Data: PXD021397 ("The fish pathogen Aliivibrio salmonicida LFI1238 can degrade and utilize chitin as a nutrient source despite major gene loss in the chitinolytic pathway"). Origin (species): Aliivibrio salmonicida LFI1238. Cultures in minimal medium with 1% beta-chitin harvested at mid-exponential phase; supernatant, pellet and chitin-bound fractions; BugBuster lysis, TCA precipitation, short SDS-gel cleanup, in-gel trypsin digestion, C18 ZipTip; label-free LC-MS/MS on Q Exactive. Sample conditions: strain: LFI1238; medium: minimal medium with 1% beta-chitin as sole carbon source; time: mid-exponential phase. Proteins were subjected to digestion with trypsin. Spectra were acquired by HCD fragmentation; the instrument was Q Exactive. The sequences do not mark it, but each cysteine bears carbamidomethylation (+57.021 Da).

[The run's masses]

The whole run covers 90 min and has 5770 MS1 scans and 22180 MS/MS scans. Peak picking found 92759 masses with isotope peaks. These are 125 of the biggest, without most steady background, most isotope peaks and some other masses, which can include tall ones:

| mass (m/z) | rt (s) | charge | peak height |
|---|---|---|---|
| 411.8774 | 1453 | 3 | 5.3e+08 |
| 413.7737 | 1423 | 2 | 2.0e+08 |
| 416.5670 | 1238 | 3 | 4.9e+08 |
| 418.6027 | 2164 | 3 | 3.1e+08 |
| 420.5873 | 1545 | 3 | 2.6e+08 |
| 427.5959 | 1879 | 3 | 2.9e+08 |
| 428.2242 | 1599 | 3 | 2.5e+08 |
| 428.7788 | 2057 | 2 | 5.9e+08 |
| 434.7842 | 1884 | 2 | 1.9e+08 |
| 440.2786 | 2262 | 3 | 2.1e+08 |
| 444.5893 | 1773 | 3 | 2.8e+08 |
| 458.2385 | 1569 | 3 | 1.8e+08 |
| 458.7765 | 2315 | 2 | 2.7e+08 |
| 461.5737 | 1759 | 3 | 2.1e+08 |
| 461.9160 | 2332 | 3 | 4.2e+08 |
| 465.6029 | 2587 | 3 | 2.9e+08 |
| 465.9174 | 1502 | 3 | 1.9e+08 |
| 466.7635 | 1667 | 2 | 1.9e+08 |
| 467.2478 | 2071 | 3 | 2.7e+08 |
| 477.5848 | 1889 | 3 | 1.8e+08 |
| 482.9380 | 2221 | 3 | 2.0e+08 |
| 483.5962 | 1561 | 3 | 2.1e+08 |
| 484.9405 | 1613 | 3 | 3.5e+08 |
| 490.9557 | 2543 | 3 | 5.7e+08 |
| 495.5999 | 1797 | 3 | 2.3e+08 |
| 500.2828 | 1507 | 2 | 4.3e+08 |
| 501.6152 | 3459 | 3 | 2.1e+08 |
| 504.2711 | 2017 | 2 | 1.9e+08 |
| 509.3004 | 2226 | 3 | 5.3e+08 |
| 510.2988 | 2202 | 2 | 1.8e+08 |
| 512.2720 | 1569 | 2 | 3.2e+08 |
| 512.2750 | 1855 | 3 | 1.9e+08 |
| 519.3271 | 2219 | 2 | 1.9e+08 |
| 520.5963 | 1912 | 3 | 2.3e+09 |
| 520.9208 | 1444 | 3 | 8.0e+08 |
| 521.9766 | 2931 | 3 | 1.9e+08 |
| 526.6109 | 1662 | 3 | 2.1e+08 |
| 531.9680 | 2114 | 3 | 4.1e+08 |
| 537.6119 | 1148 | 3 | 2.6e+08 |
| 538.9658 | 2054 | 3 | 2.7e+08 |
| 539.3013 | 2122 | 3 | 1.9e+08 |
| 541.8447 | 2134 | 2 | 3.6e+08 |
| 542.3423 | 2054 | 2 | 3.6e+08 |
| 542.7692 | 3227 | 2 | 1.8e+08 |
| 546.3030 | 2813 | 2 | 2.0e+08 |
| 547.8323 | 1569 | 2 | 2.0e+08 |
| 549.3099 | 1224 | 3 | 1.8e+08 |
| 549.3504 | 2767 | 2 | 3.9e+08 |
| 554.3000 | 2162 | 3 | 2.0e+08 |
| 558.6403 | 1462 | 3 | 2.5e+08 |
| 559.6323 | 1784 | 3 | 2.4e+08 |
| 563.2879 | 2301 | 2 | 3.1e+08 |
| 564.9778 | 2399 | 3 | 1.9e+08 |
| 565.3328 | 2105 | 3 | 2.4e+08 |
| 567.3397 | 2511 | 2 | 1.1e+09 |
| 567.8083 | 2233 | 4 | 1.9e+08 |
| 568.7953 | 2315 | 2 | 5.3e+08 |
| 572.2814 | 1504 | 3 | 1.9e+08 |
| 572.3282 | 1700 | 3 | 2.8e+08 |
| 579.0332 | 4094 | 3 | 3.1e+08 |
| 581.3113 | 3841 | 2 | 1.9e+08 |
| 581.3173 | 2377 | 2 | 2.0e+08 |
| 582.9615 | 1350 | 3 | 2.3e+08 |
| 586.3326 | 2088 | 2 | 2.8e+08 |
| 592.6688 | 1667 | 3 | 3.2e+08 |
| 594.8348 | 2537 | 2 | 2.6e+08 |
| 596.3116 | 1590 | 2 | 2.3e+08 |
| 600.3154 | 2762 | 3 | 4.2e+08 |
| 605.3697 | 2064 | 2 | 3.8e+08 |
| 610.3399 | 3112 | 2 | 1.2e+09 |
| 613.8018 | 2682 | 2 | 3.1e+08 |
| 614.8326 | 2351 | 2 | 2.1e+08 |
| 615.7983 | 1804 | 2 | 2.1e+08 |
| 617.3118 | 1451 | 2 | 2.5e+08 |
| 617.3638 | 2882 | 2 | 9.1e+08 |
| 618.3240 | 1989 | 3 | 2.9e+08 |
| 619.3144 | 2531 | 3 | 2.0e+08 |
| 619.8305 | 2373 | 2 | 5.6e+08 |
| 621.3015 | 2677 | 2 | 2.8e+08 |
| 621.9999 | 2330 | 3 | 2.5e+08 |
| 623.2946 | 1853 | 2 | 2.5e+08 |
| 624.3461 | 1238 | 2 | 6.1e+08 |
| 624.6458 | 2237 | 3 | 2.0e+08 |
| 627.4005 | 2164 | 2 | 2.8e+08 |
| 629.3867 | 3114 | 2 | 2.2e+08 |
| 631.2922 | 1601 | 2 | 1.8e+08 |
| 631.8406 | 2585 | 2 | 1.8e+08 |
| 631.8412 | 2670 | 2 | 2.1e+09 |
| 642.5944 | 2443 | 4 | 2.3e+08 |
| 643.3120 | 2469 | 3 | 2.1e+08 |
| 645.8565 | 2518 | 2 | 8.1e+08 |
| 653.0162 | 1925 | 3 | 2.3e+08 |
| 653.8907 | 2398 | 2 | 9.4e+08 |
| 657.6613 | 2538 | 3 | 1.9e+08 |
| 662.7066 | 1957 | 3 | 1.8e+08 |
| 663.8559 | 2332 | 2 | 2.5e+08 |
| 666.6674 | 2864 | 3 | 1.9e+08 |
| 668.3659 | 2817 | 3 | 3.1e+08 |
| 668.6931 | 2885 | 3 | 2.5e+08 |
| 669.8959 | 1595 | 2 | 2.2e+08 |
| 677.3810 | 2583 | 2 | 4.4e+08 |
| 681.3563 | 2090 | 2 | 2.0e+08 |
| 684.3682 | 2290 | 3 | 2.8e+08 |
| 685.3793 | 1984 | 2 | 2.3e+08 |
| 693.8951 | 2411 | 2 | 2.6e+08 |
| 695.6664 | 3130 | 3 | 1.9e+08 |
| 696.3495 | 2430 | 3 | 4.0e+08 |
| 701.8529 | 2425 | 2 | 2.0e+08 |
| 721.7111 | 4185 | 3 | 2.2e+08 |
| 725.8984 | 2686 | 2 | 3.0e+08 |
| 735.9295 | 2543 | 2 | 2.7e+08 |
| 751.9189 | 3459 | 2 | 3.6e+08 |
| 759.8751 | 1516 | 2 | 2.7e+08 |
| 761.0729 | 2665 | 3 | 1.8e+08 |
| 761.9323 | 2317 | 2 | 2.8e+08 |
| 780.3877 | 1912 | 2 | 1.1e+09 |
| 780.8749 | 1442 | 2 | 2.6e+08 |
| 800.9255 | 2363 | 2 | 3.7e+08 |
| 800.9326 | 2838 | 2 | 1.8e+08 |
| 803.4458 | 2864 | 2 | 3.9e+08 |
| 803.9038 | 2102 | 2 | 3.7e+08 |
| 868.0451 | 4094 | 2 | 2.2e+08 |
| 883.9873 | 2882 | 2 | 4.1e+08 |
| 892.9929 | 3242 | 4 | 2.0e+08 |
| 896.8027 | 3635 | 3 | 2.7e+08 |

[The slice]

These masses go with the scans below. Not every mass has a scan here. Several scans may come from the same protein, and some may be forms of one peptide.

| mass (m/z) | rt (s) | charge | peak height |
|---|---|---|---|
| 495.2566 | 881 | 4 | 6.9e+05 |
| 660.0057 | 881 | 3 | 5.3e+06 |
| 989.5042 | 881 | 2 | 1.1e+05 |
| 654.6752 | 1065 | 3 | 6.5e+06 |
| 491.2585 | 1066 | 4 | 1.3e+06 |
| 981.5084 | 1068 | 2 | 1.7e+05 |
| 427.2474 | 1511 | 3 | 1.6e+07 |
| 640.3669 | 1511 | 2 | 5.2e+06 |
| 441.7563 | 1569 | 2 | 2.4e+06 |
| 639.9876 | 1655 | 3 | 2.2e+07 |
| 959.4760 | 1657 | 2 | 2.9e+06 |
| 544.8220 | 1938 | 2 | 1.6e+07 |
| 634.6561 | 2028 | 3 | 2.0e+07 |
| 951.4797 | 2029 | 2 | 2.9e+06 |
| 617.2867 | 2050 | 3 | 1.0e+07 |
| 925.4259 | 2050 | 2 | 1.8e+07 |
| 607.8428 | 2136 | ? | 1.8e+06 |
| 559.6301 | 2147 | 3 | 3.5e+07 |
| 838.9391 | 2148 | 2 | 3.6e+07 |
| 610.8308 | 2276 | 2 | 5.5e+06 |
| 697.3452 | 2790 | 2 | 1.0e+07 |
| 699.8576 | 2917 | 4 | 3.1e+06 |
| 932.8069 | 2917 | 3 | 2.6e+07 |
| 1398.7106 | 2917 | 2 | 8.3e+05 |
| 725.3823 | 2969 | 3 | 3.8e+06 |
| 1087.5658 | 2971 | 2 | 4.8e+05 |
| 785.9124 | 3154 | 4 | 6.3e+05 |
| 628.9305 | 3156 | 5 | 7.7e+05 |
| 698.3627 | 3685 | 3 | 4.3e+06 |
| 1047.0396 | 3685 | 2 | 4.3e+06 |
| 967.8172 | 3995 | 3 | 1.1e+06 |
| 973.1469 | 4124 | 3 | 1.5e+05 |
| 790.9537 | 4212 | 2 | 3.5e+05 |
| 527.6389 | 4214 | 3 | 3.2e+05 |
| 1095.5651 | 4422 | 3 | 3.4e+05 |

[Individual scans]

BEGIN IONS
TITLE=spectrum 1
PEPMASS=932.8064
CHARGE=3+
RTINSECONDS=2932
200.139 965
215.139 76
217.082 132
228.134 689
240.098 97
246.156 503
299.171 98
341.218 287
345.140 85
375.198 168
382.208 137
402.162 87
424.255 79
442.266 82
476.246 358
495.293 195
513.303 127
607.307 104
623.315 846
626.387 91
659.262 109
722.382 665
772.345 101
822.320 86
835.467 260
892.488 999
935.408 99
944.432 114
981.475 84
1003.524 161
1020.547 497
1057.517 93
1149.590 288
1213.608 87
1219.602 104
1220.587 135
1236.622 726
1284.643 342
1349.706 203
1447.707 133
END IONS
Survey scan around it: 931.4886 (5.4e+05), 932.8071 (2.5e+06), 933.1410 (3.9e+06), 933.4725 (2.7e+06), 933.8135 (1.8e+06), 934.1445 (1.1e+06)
Best candidate: NIITALNKDDDAYLSEQGLVFTEAR - confident
Fragment annotation: y2 at 246.156, y3 at 375.198, y4 at 476.246, y5 at 623.315, y6 at 722.382, y7 at 835.467, y8 at 892.488, y9 at 1020.547, y10 at 1149.590, y11 at 1236.622, y12 at 1349.706, b2 at 228.134, b3 at 341.218, b4 at 442.266, b5 at 513.303, b6 at 626.387, b11 at 1213.608, b11 2+ at 607.307, b12 at 1284.643, b13 at 1447.707, b18 2+ at 981.475, y9-NH3 at 1003.524, y11-NH3 at 1219.602, b4-H2O at 424.255, b5-H2O at 495.293, a2 at 200.139, internal IT at 215.139, internal SE at 217.082, internal ALN at 299.171, internal SEQ at 345.140, internal SEQG at 402.162

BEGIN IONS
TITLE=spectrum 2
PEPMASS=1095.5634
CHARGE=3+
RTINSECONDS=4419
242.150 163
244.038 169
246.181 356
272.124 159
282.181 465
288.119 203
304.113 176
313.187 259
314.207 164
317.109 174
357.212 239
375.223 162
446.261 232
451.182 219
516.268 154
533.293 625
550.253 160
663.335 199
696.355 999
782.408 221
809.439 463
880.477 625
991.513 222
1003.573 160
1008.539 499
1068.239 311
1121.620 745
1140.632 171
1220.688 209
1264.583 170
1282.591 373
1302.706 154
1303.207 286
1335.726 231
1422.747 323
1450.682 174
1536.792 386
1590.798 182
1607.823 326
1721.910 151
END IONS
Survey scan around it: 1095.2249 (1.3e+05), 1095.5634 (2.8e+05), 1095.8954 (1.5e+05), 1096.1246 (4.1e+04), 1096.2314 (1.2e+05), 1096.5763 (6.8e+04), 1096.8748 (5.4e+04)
Best candidate: VITSDFFSQADAPALLANSDVLQAIYSAEVK picked at isotope +1 - confident
Fragment annotation: y2 at 246.181, y3 at 375.223, y4 at 446.261, y5 at 533.293, y6 at 696.355, y7 at 809.439, y8 at 880.477, y9 at 1008.539, y10 at 1121.620, y11 at 1220.688, y12 at 1335.726, y13 at 1422.747, y14 at 1536.792, y15 at 1607.823, b3 at 314.207, b5 at 516.268, b6 at 663.335, b12 at 1282.591, b14 at 1450.682, y3-H2O at 357.212, y9-NH3 at 991.513, y15-NH3 at 1590.798, b12-H2O at 1264.583, internal LQ at 242.150, internal PAL at 282.181, internal SAE at 288.119, internal TSD at 304.113, internal LQA at 313.187, internal NSD at 317.109, internal TSDF at 451.182

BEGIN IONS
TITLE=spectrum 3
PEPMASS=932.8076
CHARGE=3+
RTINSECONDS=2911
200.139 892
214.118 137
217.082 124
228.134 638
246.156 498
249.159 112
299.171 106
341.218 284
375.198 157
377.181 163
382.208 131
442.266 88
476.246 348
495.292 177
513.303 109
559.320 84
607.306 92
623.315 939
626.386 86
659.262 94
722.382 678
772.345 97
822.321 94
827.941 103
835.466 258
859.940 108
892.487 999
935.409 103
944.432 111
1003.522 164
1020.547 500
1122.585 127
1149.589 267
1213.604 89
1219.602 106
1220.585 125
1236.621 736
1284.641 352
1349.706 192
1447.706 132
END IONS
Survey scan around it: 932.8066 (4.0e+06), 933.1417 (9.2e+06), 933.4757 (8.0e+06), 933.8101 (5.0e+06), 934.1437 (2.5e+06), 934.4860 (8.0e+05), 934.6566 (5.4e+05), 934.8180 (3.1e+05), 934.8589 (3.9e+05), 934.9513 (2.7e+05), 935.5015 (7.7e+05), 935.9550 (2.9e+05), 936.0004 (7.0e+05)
The same precursor as scan 1 and at about the same time. The peaks in common include scan 1's y5, y6, y7, y8, y9, y10, y11 and y12.
Best candidate: NIITALNKDDDAYLSEQGLVFTEAR - confident
Fragment annotation: y2 at 246.156, y3 at 375.198, y4 at 476.246, y5 at 623.315, y6 at 722.382, y7 at 835.466, y8 at 892.487, y9 at 1020.547, y10 at 1149.589, y11 at 1236.621, y12 at 1349.706, b2 at 228.134, b3 at 341.218, b4 at 442.266, b5 at 513.303, b6 at 626.386, b11 at 1213.604, b11 2+ at 607.306, b12 at 1284.641, b13 at 1447.706, y9-NH3 at 1003.522, y11-NH3 at 1219.602, b5-H2O at 495.292, a2 at 200.139, internal SE at 217.082, internal ALN at 299.171

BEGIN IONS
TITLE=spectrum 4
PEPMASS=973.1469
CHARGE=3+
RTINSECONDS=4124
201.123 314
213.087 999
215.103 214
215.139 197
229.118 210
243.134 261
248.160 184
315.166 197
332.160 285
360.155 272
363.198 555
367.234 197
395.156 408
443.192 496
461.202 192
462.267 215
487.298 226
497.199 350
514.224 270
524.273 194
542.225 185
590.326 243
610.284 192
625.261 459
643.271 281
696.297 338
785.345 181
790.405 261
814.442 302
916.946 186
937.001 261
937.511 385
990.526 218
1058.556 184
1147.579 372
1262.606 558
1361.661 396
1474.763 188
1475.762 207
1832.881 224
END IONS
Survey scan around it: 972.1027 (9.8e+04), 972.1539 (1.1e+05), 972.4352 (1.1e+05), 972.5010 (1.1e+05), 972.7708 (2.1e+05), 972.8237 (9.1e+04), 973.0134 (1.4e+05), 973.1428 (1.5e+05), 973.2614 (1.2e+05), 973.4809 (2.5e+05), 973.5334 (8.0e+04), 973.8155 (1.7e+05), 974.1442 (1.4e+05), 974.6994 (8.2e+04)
Best candidate: QGNNVIVALDDVLELDNSAM(ox)AEQVSTR - tentative; or QAPDFTAAAVLGNGEIVDSFNFKEFTK picked at isotope +1 - doubtful
Different peptides fit this precursor.
Fragment annotation (first sequence): y3 at 363.198, y4 at 462.267, y5 at 590.326, y7 at 790.405

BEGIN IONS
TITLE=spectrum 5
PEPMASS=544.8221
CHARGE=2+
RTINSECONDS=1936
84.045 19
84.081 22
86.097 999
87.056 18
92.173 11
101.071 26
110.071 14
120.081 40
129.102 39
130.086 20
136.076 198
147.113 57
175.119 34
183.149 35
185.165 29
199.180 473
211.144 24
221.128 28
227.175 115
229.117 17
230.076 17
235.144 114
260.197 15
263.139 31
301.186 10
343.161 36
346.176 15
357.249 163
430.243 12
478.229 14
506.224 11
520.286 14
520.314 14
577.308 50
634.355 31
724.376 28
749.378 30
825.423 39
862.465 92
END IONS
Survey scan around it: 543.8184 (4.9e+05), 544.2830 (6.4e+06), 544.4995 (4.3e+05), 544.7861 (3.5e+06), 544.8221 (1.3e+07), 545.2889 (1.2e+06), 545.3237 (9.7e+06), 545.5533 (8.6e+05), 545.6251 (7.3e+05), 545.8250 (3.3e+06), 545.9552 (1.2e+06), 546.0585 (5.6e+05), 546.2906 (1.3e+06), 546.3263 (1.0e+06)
Best candidate: IILDNYPIK - confident
Fragment annotation: y1 at 147.113, y2 at 260.197, y3 at 357.249, y4 at 520.314, y5 at 634.355, y6 at 749.378, y7 at 862.465, b2 at 227.175, y1-H2O at 129.102, y1-NH3 at 130.086, a2 at 199.180, internal PI-CO at 183.149, internal PI at 211.144, internal LD at 229.117, internal DN at 230.076, internal LDN at 343.161, internal LDNY at 506.224, imm. K-NH3 at 84.081, imm. L/I at 86.097, imm. N at 87.056, imm. Y at 136.076
Apparently also in the isolation window: VYTFGPTFR, 2+, precursor 544.28. Ions: y1 at 175.119, b2 at 263.139, y4 at 520.286, y5 at 577.308, y6 at 724.376, y7 at 825.423

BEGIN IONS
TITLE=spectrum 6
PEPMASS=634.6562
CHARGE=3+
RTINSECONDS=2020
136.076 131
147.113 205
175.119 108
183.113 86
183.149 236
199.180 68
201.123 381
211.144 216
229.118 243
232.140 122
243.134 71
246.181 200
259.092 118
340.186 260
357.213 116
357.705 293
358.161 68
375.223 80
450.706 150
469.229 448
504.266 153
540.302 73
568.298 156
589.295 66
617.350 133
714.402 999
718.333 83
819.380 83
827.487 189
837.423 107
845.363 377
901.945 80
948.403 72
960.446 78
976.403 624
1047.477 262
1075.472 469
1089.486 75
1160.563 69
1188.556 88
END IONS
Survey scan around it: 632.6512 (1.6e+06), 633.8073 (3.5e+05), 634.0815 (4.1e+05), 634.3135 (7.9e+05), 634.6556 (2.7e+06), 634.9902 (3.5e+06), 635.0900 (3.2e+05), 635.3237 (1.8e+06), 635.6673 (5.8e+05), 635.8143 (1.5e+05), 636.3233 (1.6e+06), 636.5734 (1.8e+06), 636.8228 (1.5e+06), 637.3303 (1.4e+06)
Best candidate: VEESRDEMVLPLEEVK - confident
Fragment annotation: y1 at 147.113, y2 at 246.181, y3 at 375.223, y4 at 504.266, y5 at 617.350, y6 at 714.402, y6 2+ at 357.705, y7 at 827.487, y14 2+ at 837.423, y15 2+ at 901.945, b2 at 229.118, b3 at 358.161, b7 at 845.363, b8 at 976.403, b9 at 1075.472, b10 at 1188.556, y3-H2O at 357.213, a2 at 201.123, a8 at 948.403, a9 at 1047.477, a10 at 1160.563, internal LP-CO at 183.149, internal LP at 211.144, internal LE at 243.134, internal EE at 259.092, internal PLE at 340.186, internal PLEE at 469.229, internal PLEEV at 568.298

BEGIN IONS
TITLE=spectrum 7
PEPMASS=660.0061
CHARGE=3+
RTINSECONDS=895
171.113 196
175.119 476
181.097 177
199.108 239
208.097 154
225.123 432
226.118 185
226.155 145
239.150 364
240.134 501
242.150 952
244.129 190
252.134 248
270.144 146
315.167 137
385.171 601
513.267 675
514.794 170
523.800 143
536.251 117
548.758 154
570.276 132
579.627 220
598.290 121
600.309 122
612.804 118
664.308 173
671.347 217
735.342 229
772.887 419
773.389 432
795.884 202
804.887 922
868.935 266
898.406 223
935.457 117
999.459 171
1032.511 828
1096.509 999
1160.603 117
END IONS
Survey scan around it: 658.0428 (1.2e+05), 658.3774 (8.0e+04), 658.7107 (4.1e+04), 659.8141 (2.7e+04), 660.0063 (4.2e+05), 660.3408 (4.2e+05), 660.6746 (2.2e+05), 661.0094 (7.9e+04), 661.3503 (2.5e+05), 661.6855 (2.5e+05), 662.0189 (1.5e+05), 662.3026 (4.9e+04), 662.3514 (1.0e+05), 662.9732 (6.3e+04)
Best candidate: LQKPTADKPTYAQVM(ox)DR - confident
Fragment annotation: y1 at 175.119, y4 at 536.251, y5 at 664.308, y6 at 735.342, y7 at 898.406, y8 at 999.459, y9 at 1096.509, y9 2+ at 548.758, y10 2+ at 612.804, y14 2+ at 804.887, y15 2+ at 868.935, y15 3+ at 579.627, b2 at 242.150, y5-CH4SO at 600.309, y6-CH4SO at 671.347, y8-CH4SO at 935.457, y9-CH4SO at 1032.511, y10-CH4SO at 1160.603, y14-CH4SO 2+ at 772.887, y14-H2O 2+ at 795.884, b2-NH3 at 225.123, internal PT-CO at 171.113, internal PT-H2O at 181.097, internal PT at 199.108, internal KP at 226.155, internal DK at 244.129, internal PTA-H2O at 252.134, internal PTA at 270.144, internal ADK at 315.167, internal PTAD at 385.171, internal PTADK at 513.267, y14-CH4SO 2+ 13C at 773.389

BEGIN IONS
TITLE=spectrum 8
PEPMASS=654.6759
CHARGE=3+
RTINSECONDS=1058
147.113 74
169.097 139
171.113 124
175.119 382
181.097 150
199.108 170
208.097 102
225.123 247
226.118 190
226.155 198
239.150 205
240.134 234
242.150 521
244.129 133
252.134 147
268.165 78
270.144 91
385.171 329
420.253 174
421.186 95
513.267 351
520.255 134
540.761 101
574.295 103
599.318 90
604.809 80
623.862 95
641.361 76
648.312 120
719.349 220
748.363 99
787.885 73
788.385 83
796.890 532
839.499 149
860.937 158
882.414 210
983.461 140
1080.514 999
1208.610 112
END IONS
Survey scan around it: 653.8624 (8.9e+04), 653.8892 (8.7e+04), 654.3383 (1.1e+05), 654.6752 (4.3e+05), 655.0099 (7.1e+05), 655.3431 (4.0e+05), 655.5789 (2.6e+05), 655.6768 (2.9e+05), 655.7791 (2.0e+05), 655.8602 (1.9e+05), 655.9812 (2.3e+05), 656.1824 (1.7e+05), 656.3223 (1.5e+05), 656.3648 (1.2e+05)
Compared with scan 7, the neutral mass is about 15.99 Da lighter. The peaks in common include scan 7's b2 and y1. Moved by the same mass: that scan's y4 to 520.255, y5 to 648.312, y6 to 719.349, y7 to 882.414, y8 to 983.461.
Best candidate: LQKPTADKPTYAQVMDR - confident
Fragment annotation: y1 at 175.119, y3 at 421.186, y4 at 520.255, y5 at 648.312, y6 at 719.349, y7 at 882.414, y8 at 983.461, y9 at 1080.514, y9 2+ at 540.761, y10 at 1208.610, y10 2+ at 604.809, y13 2+ at 748.363, y14 2+ at 796.890, y15 2+ at 860.937, y15 3+ at 574.295, b2 at 242.150, y14-H2O 2+ at 787.885, b2-NH3 at 225.123, internal PT-CO at 171.113, internal PT-H2O at 181.097, internal PT at 199.108, internal KP at 226.155, internal DK at 244.129, internal PTA-H2O at 252.134, internal PTA at 270.144, internal PTAD at 385.171, internal PTADK at 513.267, y14-H2O 2+ 13C at 788.385

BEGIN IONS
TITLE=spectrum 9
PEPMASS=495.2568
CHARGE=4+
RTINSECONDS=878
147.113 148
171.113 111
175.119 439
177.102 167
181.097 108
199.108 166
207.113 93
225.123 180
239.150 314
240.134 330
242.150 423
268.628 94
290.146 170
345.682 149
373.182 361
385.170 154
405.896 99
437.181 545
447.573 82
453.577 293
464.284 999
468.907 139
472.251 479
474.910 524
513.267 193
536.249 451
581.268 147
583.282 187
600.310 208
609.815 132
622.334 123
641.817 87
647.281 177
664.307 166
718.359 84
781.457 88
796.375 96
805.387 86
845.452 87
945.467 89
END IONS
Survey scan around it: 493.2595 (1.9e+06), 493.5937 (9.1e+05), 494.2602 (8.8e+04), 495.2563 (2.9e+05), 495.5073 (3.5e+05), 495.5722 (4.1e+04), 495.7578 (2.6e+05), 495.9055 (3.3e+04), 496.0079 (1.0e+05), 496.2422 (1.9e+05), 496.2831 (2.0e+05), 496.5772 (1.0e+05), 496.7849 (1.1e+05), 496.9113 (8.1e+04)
Same neutral mass as scan 7, in a different charge state and at about the same time. Shared peaks include that scan's b2, y1, y4 and y5.
Best candidate: LQKPTADKPTYAQVM(ox)DR - fairly confident
Fragment annotation: y1 at 175.119, y2 at 290.146, y3 at 437.181, y4 at 536.249, y4 2+ at 268.628, y5 at 664.307, b2 at 242.150, b11 2+ at 622.334, y3-CH4SO at 373.182, y4-CH4SO at 472.251, y5-CH4SO at 600.310, y5-NH3 at 647.281, y14-NH3 2+ at 796.375, b2-NH3 at 225.123, internal PTAD at 385.170, internal PTADK at 513.267

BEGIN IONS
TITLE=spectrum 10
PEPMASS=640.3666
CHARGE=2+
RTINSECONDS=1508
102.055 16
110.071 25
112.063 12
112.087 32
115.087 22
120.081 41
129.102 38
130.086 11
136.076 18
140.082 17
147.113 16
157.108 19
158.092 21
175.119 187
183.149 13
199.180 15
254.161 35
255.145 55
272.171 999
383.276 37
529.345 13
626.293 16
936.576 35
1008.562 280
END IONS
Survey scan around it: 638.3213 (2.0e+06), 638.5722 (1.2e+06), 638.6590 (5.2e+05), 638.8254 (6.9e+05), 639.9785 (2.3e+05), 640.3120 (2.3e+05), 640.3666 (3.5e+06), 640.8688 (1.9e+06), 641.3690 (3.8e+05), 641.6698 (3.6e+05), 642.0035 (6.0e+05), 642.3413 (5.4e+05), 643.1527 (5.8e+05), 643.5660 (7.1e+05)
Best candidate: ILRPIWNDPR - fairly confident
Fragment annotation: y1 at 175.119, y2 at 272.171, b3 at 383.276, b8 at 1008.562, y1-H2O at 157.108, y1-NH3 at 158.092, y2-H2O at 254.161, y2-NH3 at 255.145, a2 at 199.180, internal PIWND at 626.293, imm. R-NH3 at 112.087

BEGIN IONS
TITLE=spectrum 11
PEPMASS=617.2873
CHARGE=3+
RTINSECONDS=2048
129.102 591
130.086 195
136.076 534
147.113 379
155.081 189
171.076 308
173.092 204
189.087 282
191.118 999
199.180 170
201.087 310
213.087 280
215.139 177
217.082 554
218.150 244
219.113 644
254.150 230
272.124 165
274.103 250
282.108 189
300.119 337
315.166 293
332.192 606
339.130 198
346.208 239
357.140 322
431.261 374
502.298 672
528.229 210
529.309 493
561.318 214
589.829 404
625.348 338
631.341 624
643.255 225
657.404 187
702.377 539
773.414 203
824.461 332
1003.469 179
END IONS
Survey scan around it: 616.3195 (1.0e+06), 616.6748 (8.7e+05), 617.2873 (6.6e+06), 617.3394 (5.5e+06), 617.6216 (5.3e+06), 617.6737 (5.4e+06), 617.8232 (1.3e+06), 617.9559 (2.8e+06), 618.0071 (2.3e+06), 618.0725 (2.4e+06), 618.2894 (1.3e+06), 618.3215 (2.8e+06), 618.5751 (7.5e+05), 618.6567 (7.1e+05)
Best candidate: AFESPDSLDDAAEAVNAK - confident
Fragment annotation: y1 at 147.113, y2 at 218.150, y3 at 332.192, y4 at 431.261, y5 at 502.298, y6 at 631.341, y7 at 702.377, y8 at 773.414, y10 at 1003.469, b2 at 219.113, y1-H2O at 129.102, y1-NH3 at 130.086, y3-NH3 at 315.166, a2 at 191.118, internal AE-CO at 173.092, internal ES-CO at 189.087, internal AE at 201.087, internal PD at 213.087, internal ES at 217.082, internal AAE at 272.124, internal SPD-H2O at 282.108, internal SPD at 300.119, internal PDSLD at 528.229, internal PDSLDD at 643.255

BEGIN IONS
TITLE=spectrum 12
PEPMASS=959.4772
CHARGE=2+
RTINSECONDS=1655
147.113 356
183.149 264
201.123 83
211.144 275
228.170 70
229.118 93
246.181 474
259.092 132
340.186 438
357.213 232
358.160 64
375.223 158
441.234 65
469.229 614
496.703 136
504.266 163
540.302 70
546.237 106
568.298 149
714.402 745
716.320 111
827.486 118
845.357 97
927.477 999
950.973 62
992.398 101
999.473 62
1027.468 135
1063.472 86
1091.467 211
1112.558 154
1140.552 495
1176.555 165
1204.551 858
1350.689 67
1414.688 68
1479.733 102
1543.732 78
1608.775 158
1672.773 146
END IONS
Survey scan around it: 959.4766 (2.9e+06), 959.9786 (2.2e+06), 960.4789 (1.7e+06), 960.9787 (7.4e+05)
Compared with scan 6, the neutral mass is about 15.99 Da heavier. Recurring here: scan 6's b3, b7, y1, y2, y3, y4, y6 and y7. Shifted by that mass: that scan's b8 to 992.398, b9 to 1091.467, b10 to 1204.551.
Best candidate: VEESRDEM(ox)VLPLEEVK - confident
Fragment annotation: y1 at 147.113, y2 at 246.181, y3 at 375.223, y4 at 504.266, y6 at 714.402, y7 at 827.486, b2 at 229.118, b3 at 358.160, b6 at 716.320, b7 at 845.357, b8 at 992.398, b8 2+ at 496.703, b9 at 1091.467, b9 2+ at 546.237, b10 at 1204.551, b12 at 1414.688, b13 at 1543.732, b14 at 1672.773, y2-H2O at 228.170, y3-H2O at 357.213, b9-CH4SO at 1027.468, b10-CH4SO at 1140.552, b12-CH4SO at 1350.689, b13-CH4SO at 1479.733, b14-CH4SO at 1608.775, a2 at 201.123, a9 at 1063.472, a10 at 1176.555, p-CH4SO 2+ at 927.477, internal LP-CO at 183.149, internal LP at 211.144, internal EE at 259.092, internal PLE at 340.186, internal PLEE at 469.229, internal PLEEV at 568.298

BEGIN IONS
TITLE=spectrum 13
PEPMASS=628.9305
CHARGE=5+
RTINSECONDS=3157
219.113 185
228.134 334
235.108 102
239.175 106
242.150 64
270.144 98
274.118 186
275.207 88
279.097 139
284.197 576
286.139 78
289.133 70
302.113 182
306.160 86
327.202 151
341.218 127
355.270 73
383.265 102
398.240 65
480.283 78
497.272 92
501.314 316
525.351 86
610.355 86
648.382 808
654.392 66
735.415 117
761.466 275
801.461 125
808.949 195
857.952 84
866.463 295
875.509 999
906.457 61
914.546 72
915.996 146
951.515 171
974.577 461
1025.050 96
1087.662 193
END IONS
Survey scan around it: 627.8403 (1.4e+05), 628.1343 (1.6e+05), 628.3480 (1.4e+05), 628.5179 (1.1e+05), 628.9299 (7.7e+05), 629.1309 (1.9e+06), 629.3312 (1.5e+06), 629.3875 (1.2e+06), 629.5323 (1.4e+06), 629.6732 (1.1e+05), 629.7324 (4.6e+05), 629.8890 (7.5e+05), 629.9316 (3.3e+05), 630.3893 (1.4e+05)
Best candidate: VQLSSIYDWFAVDFGNKQQLFEHLKK - confident
Fragment annotation: y2 at 275.207, y4 at 525.351, y5 at 654.392, y6 at 801.461, y7 at 914.546, y12 2+ at 735.415, y13 2+ at 808.949, y14 2+ at 866.463, y15 2+ at 915.996, y16 2+ at 951.515, y17 2+ at 1025.050, b2 at 228.134, b3 at 341.218, b8 at 906.457, y14-NH3 2+ at 857.952, b5-H2O at 497.272, b6-H2O at 610.355, internal AVD at 286.139
Apparently also in the isolation window: AVLVNIFGGIVR, 2+, precursor 629.39. Ions: b3 at 284.197, b4 at 383.265, y5 at 501.314, y6 at 648.382, y7 at 761.466, y8 at 875.509, y9 at 974.577, y10 at 1087.662

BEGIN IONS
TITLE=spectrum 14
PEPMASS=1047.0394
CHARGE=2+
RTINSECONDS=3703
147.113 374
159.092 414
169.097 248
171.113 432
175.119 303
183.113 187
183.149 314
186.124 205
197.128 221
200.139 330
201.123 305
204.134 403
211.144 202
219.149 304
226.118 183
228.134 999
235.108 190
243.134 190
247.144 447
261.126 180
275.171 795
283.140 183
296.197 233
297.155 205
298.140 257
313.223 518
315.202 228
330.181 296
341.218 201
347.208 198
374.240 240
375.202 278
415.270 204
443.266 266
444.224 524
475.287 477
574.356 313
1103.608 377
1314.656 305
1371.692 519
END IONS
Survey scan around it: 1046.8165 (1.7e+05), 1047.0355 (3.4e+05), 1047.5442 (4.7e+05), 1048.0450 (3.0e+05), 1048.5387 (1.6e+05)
Best candidate: LGGLFSFGPWDENVVTVAGK - confident
Fragment annotation: y1 at 147.113, y2 at 204.134, y3 at 275.171, y4 at 374.240, y5 at 475.287, y6 at 574.356, y13 at 1371.692, b2 at 171.113, b3 at 228.134, b4 at 341.218, y2-H2O at 186.124, a3 at 200.139, a4 at 313.223, internal VT-H2O at 183.113, internal VT at 201.123, internal FS at 235.108, internal GGLF at 375.202, imm. W at 159.092

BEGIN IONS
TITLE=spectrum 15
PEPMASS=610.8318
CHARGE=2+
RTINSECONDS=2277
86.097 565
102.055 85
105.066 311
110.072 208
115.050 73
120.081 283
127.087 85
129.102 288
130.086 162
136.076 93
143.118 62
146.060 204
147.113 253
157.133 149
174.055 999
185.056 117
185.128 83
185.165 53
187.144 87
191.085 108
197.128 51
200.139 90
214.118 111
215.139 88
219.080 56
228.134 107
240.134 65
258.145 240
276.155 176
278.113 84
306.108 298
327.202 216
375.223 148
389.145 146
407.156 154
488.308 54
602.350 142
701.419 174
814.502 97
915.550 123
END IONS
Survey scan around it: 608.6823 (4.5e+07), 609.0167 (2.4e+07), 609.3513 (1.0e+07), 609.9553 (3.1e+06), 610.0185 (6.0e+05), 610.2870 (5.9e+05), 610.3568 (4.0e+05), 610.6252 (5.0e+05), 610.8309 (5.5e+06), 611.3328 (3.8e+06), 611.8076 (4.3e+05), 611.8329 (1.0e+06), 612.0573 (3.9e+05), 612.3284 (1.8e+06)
Best candidate: AIAAELNIDYK - leaning; or TRSTLSVAGSGGK - doubtful
Different peptides fit this precursor.
Fragment annotation (first sequence): y1 at 147.113, b2 at 185.128, b4 at 327.202, y1-H2O at 129.102, y1-NH3 at 130.086, a2 at 157.133, imm. L/I at 86.097, imm. E at 102.055, imm. Y at 136.076

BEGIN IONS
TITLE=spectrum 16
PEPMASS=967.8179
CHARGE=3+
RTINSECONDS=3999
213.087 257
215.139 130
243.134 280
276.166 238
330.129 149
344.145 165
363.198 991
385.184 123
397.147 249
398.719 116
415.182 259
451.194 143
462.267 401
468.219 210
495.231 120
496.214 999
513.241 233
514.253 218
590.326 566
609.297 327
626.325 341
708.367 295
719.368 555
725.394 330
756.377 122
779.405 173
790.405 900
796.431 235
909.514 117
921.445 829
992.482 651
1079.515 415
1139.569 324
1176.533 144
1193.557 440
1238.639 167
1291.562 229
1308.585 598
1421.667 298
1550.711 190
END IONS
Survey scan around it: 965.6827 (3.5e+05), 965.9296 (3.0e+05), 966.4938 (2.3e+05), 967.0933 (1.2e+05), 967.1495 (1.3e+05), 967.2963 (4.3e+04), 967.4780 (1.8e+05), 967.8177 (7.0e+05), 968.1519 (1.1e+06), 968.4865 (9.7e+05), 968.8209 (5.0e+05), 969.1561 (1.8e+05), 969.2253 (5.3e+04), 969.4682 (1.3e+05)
Best candidate: QGNNVIVALDDVLELDNSAMAEQVSTR - confident
Fragment annotation: y2 at 276.166, y3 at 363.198, y4 at 462.267, y5 at 590.326, y6 at 719.368, y7 at 790.405, y8 at 921.445, y9 at 992.482, y10 at 1079.515, y11 at 1193.557, y12 at 1308.585, y13 at 1421.667, y14 at 1550.711, b5 at 513.241, b6 at 626.325, b7 at 725.394, b8 at 796.431, b9 at 909.514, b11 at 1139.569, b12 at 1238.639, y11-NH3 at 1176.533, y12-NH3 at 1291.562, b4-NH3 at 397.147, b5-H2O at 495.231, b5-NH3 at 496.214, b6-NH3 at 609.297, b7-NH3 at 708.367, b8-NH3 at 779.405, internal LE-CO at 215.139, internal LE at 243.134, internal DDV at 330.129, internal LDD at 344.145, internal GNNV at 385.184, internal ALDD at 415.182

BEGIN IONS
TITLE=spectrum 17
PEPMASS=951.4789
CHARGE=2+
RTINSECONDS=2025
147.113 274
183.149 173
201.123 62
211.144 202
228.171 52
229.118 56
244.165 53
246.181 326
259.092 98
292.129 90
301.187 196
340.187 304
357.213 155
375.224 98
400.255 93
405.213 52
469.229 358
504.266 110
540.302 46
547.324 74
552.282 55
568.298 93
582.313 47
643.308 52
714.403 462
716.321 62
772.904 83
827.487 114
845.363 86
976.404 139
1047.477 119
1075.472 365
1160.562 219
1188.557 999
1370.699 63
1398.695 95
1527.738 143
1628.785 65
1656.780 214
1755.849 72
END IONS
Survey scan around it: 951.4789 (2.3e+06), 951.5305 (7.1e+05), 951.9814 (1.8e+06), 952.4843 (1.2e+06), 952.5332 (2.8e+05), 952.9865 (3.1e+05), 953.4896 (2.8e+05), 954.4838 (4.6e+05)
Same neutral mass as scan 6, in a different charge state and at about the same time. Shared peaks include that scan's b9, b10, y1, y2, y3, y4, y6 and y7.
Best candidate: VEESRDEMVLPLEEVK - confident
Fragment annotation: y1 at 147.113, y2 at 246.181, y3 at 375.224, y4 at 504.266, y6 at 714.403, y7 at 827.487, y13 2+ at 772.904, b2 at 229.118, b6 at 716.321, b7 at 845.363, b8 at 976.404, b9 at 1075.472, b10 at 1188.557, b11 2+ at 643.308, b12 at 1398.695, b13 at 1527.738, b14 at 1656.780, b15 at 1755.849, y2-H2O at 228.171, y3-H2O at 357.213, a2 at 201.123, a9 at 1047.477, a10 at 1160.562, a12 at 1370.699, a14 at 1628.785, internal LP-CO at 183.149, internal LP at 211.144, internal EE at 259.092, internal PLE at 340.187, internal PLEE at 469.229, internal PLEEV at 568.298

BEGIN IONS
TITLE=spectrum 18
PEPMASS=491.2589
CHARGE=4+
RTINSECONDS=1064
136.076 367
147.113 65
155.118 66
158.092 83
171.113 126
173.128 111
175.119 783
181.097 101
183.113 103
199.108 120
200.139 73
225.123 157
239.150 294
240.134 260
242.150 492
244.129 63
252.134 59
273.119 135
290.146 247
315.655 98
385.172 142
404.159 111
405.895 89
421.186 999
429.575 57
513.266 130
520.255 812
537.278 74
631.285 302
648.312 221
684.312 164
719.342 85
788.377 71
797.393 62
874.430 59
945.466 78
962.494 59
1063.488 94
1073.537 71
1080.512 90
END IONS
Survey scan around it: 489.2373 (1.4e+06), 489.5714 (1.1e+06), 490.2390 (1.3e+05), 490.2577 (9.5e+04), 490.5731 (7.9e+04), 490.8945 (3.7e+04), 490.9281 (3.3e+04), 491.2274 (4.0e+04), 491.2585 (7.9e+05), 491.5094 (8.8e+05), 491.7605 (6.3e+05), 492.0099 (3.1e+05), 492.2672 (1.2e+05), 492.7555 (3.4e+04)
The same neutral mass as scan 8, at another charge and at about the same time. Recurring here: scan 8's b2, y1, y3, y4, y5 and y9.
Best candidate: LQKPTADKPTYAQVMDR - confident
Fragment annotation: y1 at 175.119, y2 at 290.146, y3 at 421.186, y4 at 520.255, y5 at 648.312, y9 at 1080.512, b2 at 242.150, y1-NH3 at 158.092, y2-NH3 at 273.119, y3-NH3 at 404.159, y5-NH3 at 631.285, y5-H2O 2+ at 315.655, y9-NH3 at 1063.488, y14-NH3 2+ at 788.377, b2-NH3 at 225.123, internal PT-CO at 171.113, internal PT-H2O at 181.097, internal PT at 199.108, internal DK at 244.129, internal PTAD at 385.172, internal PTADK at 513.266, imm. Y at 136.076

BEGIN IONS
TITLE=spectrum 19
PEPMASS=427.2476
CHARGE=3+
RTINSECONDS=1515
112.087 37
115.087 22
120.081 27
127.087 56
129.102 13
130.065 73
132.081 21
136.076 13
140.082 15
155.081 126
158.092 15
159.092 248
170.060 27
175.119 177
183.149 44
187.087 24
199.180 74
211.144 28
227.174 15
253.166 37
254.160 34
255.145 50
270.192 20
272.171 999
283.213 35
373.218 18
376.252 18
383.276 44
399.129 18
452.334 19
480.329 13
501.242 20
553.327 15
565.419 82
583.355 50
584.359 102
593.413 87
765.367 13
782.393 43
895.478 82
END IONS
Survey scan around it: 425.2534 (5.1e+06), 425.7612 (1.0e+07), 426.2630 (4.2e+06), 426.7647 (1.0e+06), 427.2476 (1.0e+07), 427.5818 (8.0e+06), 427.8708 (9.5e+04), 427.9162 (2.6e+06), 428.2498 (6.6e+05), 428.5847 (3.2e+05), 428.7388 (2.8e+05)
Same neutral mass as scan 10, in a different charge state and at about the same time. Recurring here: that scan's b3, y1 and y2.
Best candidate: ILRPIWNDPR - confident
Fragment annotation: y1 at 175.119, y2 at 272.171, y4 at 501.242, b2 at 227.174, b3 at 383.276, b4 at 480.329, b5 at 593.413, y1-NH3 at 158.092, y2-H2O at 254.160, y2-NH3 at 255.145, y6-H2O at 782.393, a2 at 199.180, a4 at 452.334, a5 at 565.419, internal PI-CO at 183.149, internal PI at 211.144, internal LR at 270.192, internal RPIW at 553.327, imm. R-NH3 at 112.087, imm. W at 159.092

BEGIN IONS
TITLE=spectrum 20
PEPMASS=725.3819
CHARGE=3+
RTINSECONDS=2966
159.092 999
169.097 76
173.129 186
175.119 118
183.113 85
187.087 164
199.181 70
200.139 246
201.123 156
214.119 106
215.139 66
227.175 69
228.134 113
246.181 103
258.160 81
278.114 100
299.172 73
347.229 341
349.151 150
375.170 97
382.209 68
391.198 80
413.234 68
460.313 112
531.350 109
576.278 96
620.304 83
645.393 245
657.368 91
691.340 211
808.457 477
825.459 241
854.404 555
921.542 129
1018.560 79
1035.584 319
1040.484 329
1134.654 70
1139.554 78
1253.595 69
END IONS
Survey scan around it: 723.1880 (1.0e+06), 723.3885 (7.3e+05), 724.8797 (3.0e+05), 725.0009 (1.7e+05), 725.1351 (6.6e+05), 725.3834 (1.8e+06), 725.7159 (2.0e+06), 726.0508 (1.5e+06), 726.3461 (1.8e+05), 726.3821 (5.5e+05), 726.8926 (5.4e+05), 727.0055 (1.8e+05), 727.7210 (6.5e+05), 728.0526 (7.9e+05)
Best candidate: KAEQYAYWVNLYNAITVK - confident
Fragment annotation: y2 at 246.181, y3 at 347.229, y4 at 460.313, y5 at 531.350, y6 at 645.393, y7 at 808.457, y8 at 921.542, y9 at 1035.584, y10 at 1134.654, b2 at 200.139, b5 at 620.304, b6 at 691.340, b7 at 854.404, b8 at 1040.484, b9 at 1139.554, b10 at 1253.595, y9-NH3 at 1018.560, b2-NH3 at 183.113, internal TV-CO at 173.129, internal TV at 201.123, internal VN at 214.119, internal IT at 215.139, internal NL at 228.134, internal YN at 278.114, internal NAI at 299.172, internal YNA at 349.151, internal NLY at 391.198, imm. W at 159.092

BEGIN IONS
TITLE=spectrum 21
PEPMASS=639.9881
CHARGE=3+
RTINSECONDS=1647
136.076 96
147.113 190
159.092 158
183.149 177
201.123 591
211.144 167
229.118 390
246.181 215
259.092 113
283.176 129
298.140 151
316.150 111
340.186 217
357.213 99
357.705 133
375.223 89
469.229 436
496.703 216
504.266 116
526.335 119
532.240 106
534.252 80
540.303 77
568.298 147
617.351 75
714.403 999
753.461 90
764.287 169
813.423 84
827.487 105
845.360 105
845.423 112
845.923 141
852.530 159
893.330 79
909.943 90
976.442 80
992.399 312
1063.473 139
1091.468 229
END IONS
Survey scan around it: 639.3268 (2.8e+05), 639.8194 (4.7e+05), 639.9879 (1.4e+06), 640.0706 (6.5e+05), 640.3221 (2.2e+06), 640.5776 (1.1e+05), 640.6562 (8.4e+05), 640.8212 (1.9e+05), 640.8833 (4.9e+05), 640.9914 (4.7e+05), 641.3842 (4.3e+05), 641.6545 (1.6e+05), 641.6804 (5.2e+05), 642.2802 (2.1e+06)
The same neutral mass as scan 12, at another charge and at about the same time. Shared peaks include that scan's b8 2+, b9, y1, y2, y3, y4, y6 and y7.
Best candidate: VEESRDEM(ox)VLPLEEVK - confident
Fragment annotation: y1 at 147.113, y2 at 246.181, y3 at 375.223, y4 at 504.266, y5 at 617.351, y6 at 714.403, y6 2+ at 357.705, y7 at 827.487, y14 2+ at 845.423, y15 2+ at 909.943, b2 at 229.118, b7 at 845.360, b8 at 992.399, b8 2+ at 496.703, b9 at 1091.468, y3-H2O at 357.213, y14-CH4SO 2+ at 813.423, a2 at 201.123, a9 at 1063.473, internal LP-CO at 183.149, internal LP at 211.144, internal EE at 259.092, internal PLE at 340.186, internal PLEE at 469.229, internal PLEEV at 568.298, y14 2+ 13C at 845.923

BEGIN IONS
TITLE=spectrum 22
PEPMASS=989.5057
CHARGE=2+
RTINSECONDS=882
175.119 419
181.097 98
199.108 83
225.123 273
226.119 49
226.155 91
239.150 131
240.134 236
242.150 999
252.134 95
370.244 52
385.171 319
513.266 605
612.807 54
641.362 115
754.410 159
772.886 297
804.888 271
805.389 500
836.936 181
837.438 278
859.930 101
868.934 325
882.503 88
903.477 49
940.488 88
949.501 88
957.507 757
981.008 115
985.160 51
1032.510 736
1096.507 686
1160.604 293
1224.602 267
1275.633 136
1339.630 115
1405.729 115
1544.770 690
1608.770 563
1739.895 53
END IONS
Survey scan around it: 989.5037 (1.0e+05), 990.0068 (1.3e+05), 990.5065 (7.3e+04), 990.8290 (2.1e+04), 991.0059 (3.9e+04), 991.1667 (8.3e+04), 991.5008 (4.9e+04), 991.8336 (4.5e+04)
The same neutral mass as scan 7, at another charge and at about the same time. The peaks in common include scan 7's b2, y1, y9, y10 2+, y14 2+ and y15 2+.
Best candidate: LQKPTADKPTYAQVM(ox)DR - fairly confident
Fragment annotation: y1 at 175.119, y9 at 1096.507, y10 at 1224.602, y10 2+ at 612.807, y11 at 1339.630, y14 at 1608.770, y14 2+ at 804.888, y15 2+ at 868.934, b2 at 242.150, b3 at 370.244, b7 at 754.410, b8 at 882.503, y9-CH4SO at 1032.510, y10-CH4SO at 1160.604, y11-CH4SO at 1275.633, y14-CH4SO at 1544.770, y14-CH4SO 2+ at 772.886, y15-CH4SO 2+ at 836.936, y15-H2O 2+ at 859.930, b2-NH3 at 225.123, b16-CH4SO at 1739.895, p-CH4SO 2+ at 957.507, internal PT-H2O at 181.097, internal PT at 199.108, internal KP at 226.155, internal PTAD at 385.171, internal PTADK at 513.266, y14 2+ 13C at 805.389, y15-CH4SO 2+ 13C at 837.438

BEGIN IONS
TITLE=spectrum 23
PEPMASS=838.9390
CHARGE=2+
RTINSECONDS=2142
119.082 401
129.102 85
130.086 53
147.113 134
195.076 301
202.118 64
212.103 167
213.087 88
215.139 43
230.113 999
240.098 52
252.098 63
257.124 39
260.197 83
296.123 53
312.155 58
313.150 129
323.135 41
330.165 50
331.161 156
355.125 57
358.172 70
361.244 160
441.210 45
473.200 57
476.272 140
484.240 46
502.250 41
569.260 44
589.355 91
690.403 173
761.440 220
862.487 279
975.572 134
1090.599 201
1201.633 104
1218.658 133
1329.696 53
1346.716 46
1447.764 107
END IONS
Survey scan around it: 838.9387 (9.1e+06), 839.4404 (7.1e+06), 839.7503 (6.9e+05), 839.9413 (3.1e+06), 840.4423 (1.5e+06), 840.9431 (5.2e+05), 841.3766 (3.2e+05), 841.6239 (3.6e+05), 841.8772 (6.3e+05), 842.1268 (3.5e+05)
Best candidate: TQTQQDLTATLDTLK - confident
Fragment annotation: y1 at 147.113, y2 at 260.197, y3 at 361.244, y4 at 476.272, y5 at 589.355, y6 at 690.403, y7 at 761.440, y8 at 862.487, y9 at 975.572, y10 at 1090.599, y11 at 1218.658, y12 at 1346.716, y13 at 1447.764, b2 at 230.113, b3 at 331.161, y1-H2O at 129.102, y1-NH3 at 130.086, y11-NH3 at 1201.633, y12-NH3 at 1329.696, b2-H2O at 212.103, b2-NH3 at 213.087, b3-H2O at 313.150, b4-H2O at 441.210, a2 at 202.118, internal LT at 215.139, internal QQ at 257.124, internal DLT-H2O at 312.155, internal DLT at 330.165, internal QTQ at 358.172, internal TQQD at 473.200

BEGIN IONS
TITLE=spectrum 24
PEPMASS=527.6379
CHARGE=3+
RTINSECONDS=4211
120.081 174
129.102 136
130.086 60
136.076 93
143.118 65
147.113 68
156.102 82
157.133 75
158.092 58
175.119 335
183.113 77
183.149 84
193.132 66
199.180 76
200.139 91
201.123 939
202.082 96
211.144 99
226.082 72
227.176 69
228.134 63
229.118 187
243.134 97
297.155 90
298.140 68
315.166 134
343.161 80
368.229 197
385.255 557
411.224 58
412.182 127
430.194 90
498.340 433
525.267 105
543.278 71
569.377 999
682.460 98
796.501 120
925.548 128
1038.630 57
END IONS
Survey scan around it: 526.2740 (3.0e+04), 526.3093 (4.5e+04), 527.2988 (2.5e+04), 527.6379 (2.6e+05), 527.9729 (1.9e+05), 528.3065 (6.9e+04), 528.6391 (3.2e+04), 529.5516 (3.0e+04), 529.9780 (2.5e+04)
Best candidate: DINSLLENIALPLR - confident
Fragment annotation: y1 at 175.119, y3 at 385.255, y3 2+ at 193.132, y4 at 498.340, y5 at 569.377, y6 at 682.460, y7 at 796.501, y8 at 925.548, y9 at 1038.630, b2 at 229.118, b3 at 343.161, b4 at 430.194, b5 at 543.278, y1-NH3 at 158.092, y3-NH3 at 368.229, b4-H2O at 412.182, b5-H2O at 525.267, a2 at 201.123, a3 at 315.166, internal LP-CO at 183.149, internal LL-CO at 199.180, internal IN-CO at 200.139, internal NS at 202.082, internal LP at 211.144, internal LL at 227.176, internal IN at 228.134, internal LE at 243.134

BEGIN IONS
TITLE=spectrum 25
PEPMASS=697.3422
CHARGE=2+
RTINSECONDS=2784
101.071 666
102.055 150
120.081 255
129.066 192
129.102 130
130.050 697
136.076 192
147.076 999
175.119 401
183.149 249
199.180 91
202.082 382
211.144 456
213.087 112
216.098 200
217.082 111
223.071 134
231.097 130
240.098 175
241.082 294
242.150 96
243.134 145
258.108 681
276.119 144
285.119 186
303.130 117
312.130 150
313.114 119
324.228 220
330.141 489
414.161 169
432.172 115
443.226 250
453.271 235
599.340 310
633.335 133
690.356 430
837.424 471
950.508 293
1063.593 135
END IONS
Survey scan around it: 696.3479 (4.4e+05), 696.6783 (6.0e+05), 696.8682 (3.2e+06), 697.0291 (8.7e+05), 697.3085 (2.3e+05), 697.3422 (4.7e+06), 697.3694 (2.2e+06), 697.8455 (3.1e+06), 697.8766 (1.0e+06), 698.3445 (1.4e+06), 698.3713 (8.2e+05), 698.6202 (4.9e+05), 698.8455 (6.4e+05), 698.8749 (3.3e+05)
Best candidate: SNTEISYPLLEQ - fairly confident
Fragment annotation: y1 at 147.076, y2 at 276.119, y5 at 599.340, b2 at 202.082, b3 at 303.130, b4 at 432.172, y1-H2O at 129.066, y1-NH3 at 130.050, y2-H2O at 258.108, b3-H2O at 285.119, b4-H2O at 414.161, internal PLL at 324.228, internal PLLE at 453.271, imm. Q at 101.071, imm. E at 102.055, imm. Y at 136.076

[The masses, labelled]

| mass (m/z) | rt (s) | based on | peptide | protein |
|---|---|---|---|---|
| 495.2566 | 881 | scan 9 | LQKPTADKPTYAQVM(ox)DR | Periplasmic chaperone PpiD (B6EHK8) |
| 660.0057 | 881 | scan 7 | LQKPTADKPTYAQVM(ox)DR | Periplasmic chaperone PpiD (B6EHK8) |
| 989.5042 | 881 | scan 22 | LQKPTADKPTYAQVM(ox)DR | Periplasmic chaperone PpiD (B6EHK8) |
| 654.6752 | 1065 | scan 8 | LQKPTADKPTYAQVMDR | Periplasmic chaperone PpiD (B6EHK8) |
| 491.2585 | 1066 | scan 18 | LQKPTADKPTYAQVMDR | Periplasmic chaperone PpiD (B6EHK8) |
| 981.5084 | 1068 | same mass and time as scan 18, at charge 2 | LQKPTADKPTYAQVMDR | Periplasmic chaperone PpiD (B6EHK8) |
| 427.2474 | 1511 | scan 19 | ILRPIWNDPR | Exported protein (B6ELJ6) |
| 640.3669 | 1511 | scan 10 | ILRPIWNDPR | Exported protein (B6ELJ6) |
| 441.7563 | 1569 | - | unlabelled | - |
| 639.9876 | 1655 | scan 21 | VEESRDEM(ox)VLPLEEVK | Periplasmic chaperone PpiD (B6EHK8) |
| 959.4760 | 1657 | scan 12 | VEESRDEM(ox)VLPLEEVK | Periplasmic chaperone PpiD (B6EHK8) |
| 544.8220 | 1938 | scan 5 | IILDNYPIK | Exported protein (B6ELJ6) |
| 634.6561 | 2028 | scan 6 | VEESRDEMVLPLEEVK | Periplasmic chaperone PpiD (B6EHK8) |
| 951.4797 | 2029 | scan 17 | VEESRDEMVLPLEEVK | Periplasmic chaperone PpiD (B6EHK8) |
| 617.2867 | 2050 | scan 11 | AFESPDSLDDAAEAVNAK | Periplasmic chaperone PpiD (B6EHK8) |
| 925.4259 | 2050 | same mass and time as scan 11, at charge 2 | AFESPDSLDDAAEAVNAK | Periplasmic chaperone PpiD (B6EHK8) |
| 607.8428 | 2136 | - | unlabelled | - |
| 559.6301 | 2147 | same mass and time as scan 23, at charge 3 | TQTQQDLTATLDTLK | Periplasmic chaperone PpiD (B6EHK8) |
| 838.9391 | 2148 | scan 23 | TQTQQDLTATLDTLK | Periplasmic chaperone PpiD (B6EHK8) |
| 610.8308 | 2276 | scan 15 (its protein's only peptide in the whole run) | AIAAELNIDYK (uncertain) | zntA, if the peptide is right (rests on one peptide) |
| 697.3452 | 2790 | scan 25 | SNTEISYPLLEQ | Periplasmic chaperone PpiD (B6EHK8) |
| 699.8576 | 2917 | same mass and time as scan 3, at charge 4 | NIITALNKDDDAYLSEQGLVFTEAR | Periplasmic chaperone PpiD (B6EHK8) |
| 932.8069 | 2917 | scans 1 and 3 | NIITALNKDDDAYLSEQGLVFTEAR | Periplasmic chaperone PpiD (B6EHK8) |
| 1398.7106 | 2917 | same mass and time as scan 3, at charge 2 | NIITALNKDDDAYLSEQGLVFTEAR | Periplasmic chaperone PpiD (B6EHK8) |
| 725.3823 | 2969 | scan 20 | KAEQYAYWVNLYNAITVK | Exported protein (B6ELJ6) |
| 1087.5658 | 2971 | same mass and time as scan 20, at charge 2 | KAEQYAYWVNLYNAITVK | Exported protein (B6ELJ6) |
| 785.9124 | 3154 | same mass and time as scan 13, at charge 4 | VQLSSIYDWFAVDFGNKQQLFEHLKK | Exported protein (B6ELJ6) |
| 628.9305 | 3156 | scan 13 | VQLSSIYDWFAVDFGNKQQLFEHLKK | Exported protein (B6ELJ6) |
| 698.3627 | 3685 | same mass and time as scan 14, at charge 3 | LGGLFSFGPWDENVVTVAGK | Exported protein (B6ELJ6) |
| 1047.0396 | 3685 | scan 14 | LGGLFSFGPWDENVVTVAGK | Exported protein (B6ELJ6) |
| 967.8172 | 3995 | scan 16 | QGNNVIVALDDVLELDNSAMAEQVSTR | Periplasmic chaperone PpiD (B6EHK8) |
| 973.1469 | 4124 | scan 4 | QGNNVIVALDDVLELDNSAM(ox)AEQVSTR (uncertain) | Periplasmic chaperone PpiD (B6EHK8), if the peptide is right |
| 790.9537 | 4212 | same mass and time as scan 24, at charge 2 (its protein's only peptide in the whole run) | DINSLLENIALPLR | Nitrate and nitrite sensing methyl-accepting chemotaxis protein (B6EI94) (rests on one peptide) |
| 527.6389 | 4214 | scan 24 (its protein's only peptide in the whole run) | DINSLLENIALPLR | Nitrate and nitrite sensing methyl-accepting chemotaxis protein (B6EI94) (rests on one peptide) |
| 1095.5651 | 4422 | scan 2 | VITSDFFSQADAPALLANSDVLQAIYSAEVK picked at isotope +1 | Periplasmic chaperone PpiD (B6EHK8) |

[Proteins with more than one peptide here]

- Scans 1, 2, 3, 6, 7, 8, 9, 11, 12, 16, 17, 18, 21, 22, 23 and 25: 8 peptides of Periplasmic chaperone PpiD (VSAL_I0823, B6EHK8). These scans cover residues 400-448, 469-484, 506-530, 545-588 and 592-618 of its 618 residues. Scan 4 may belong here too.
- Scans 5, 10, 13, 14, 19 and 20: 5 peptides of Exported protein (VSAL_I0373, B6ELJ6). These scans cover residues 111-137, 142-161, 172-181 and 231-256 of its 279 residues.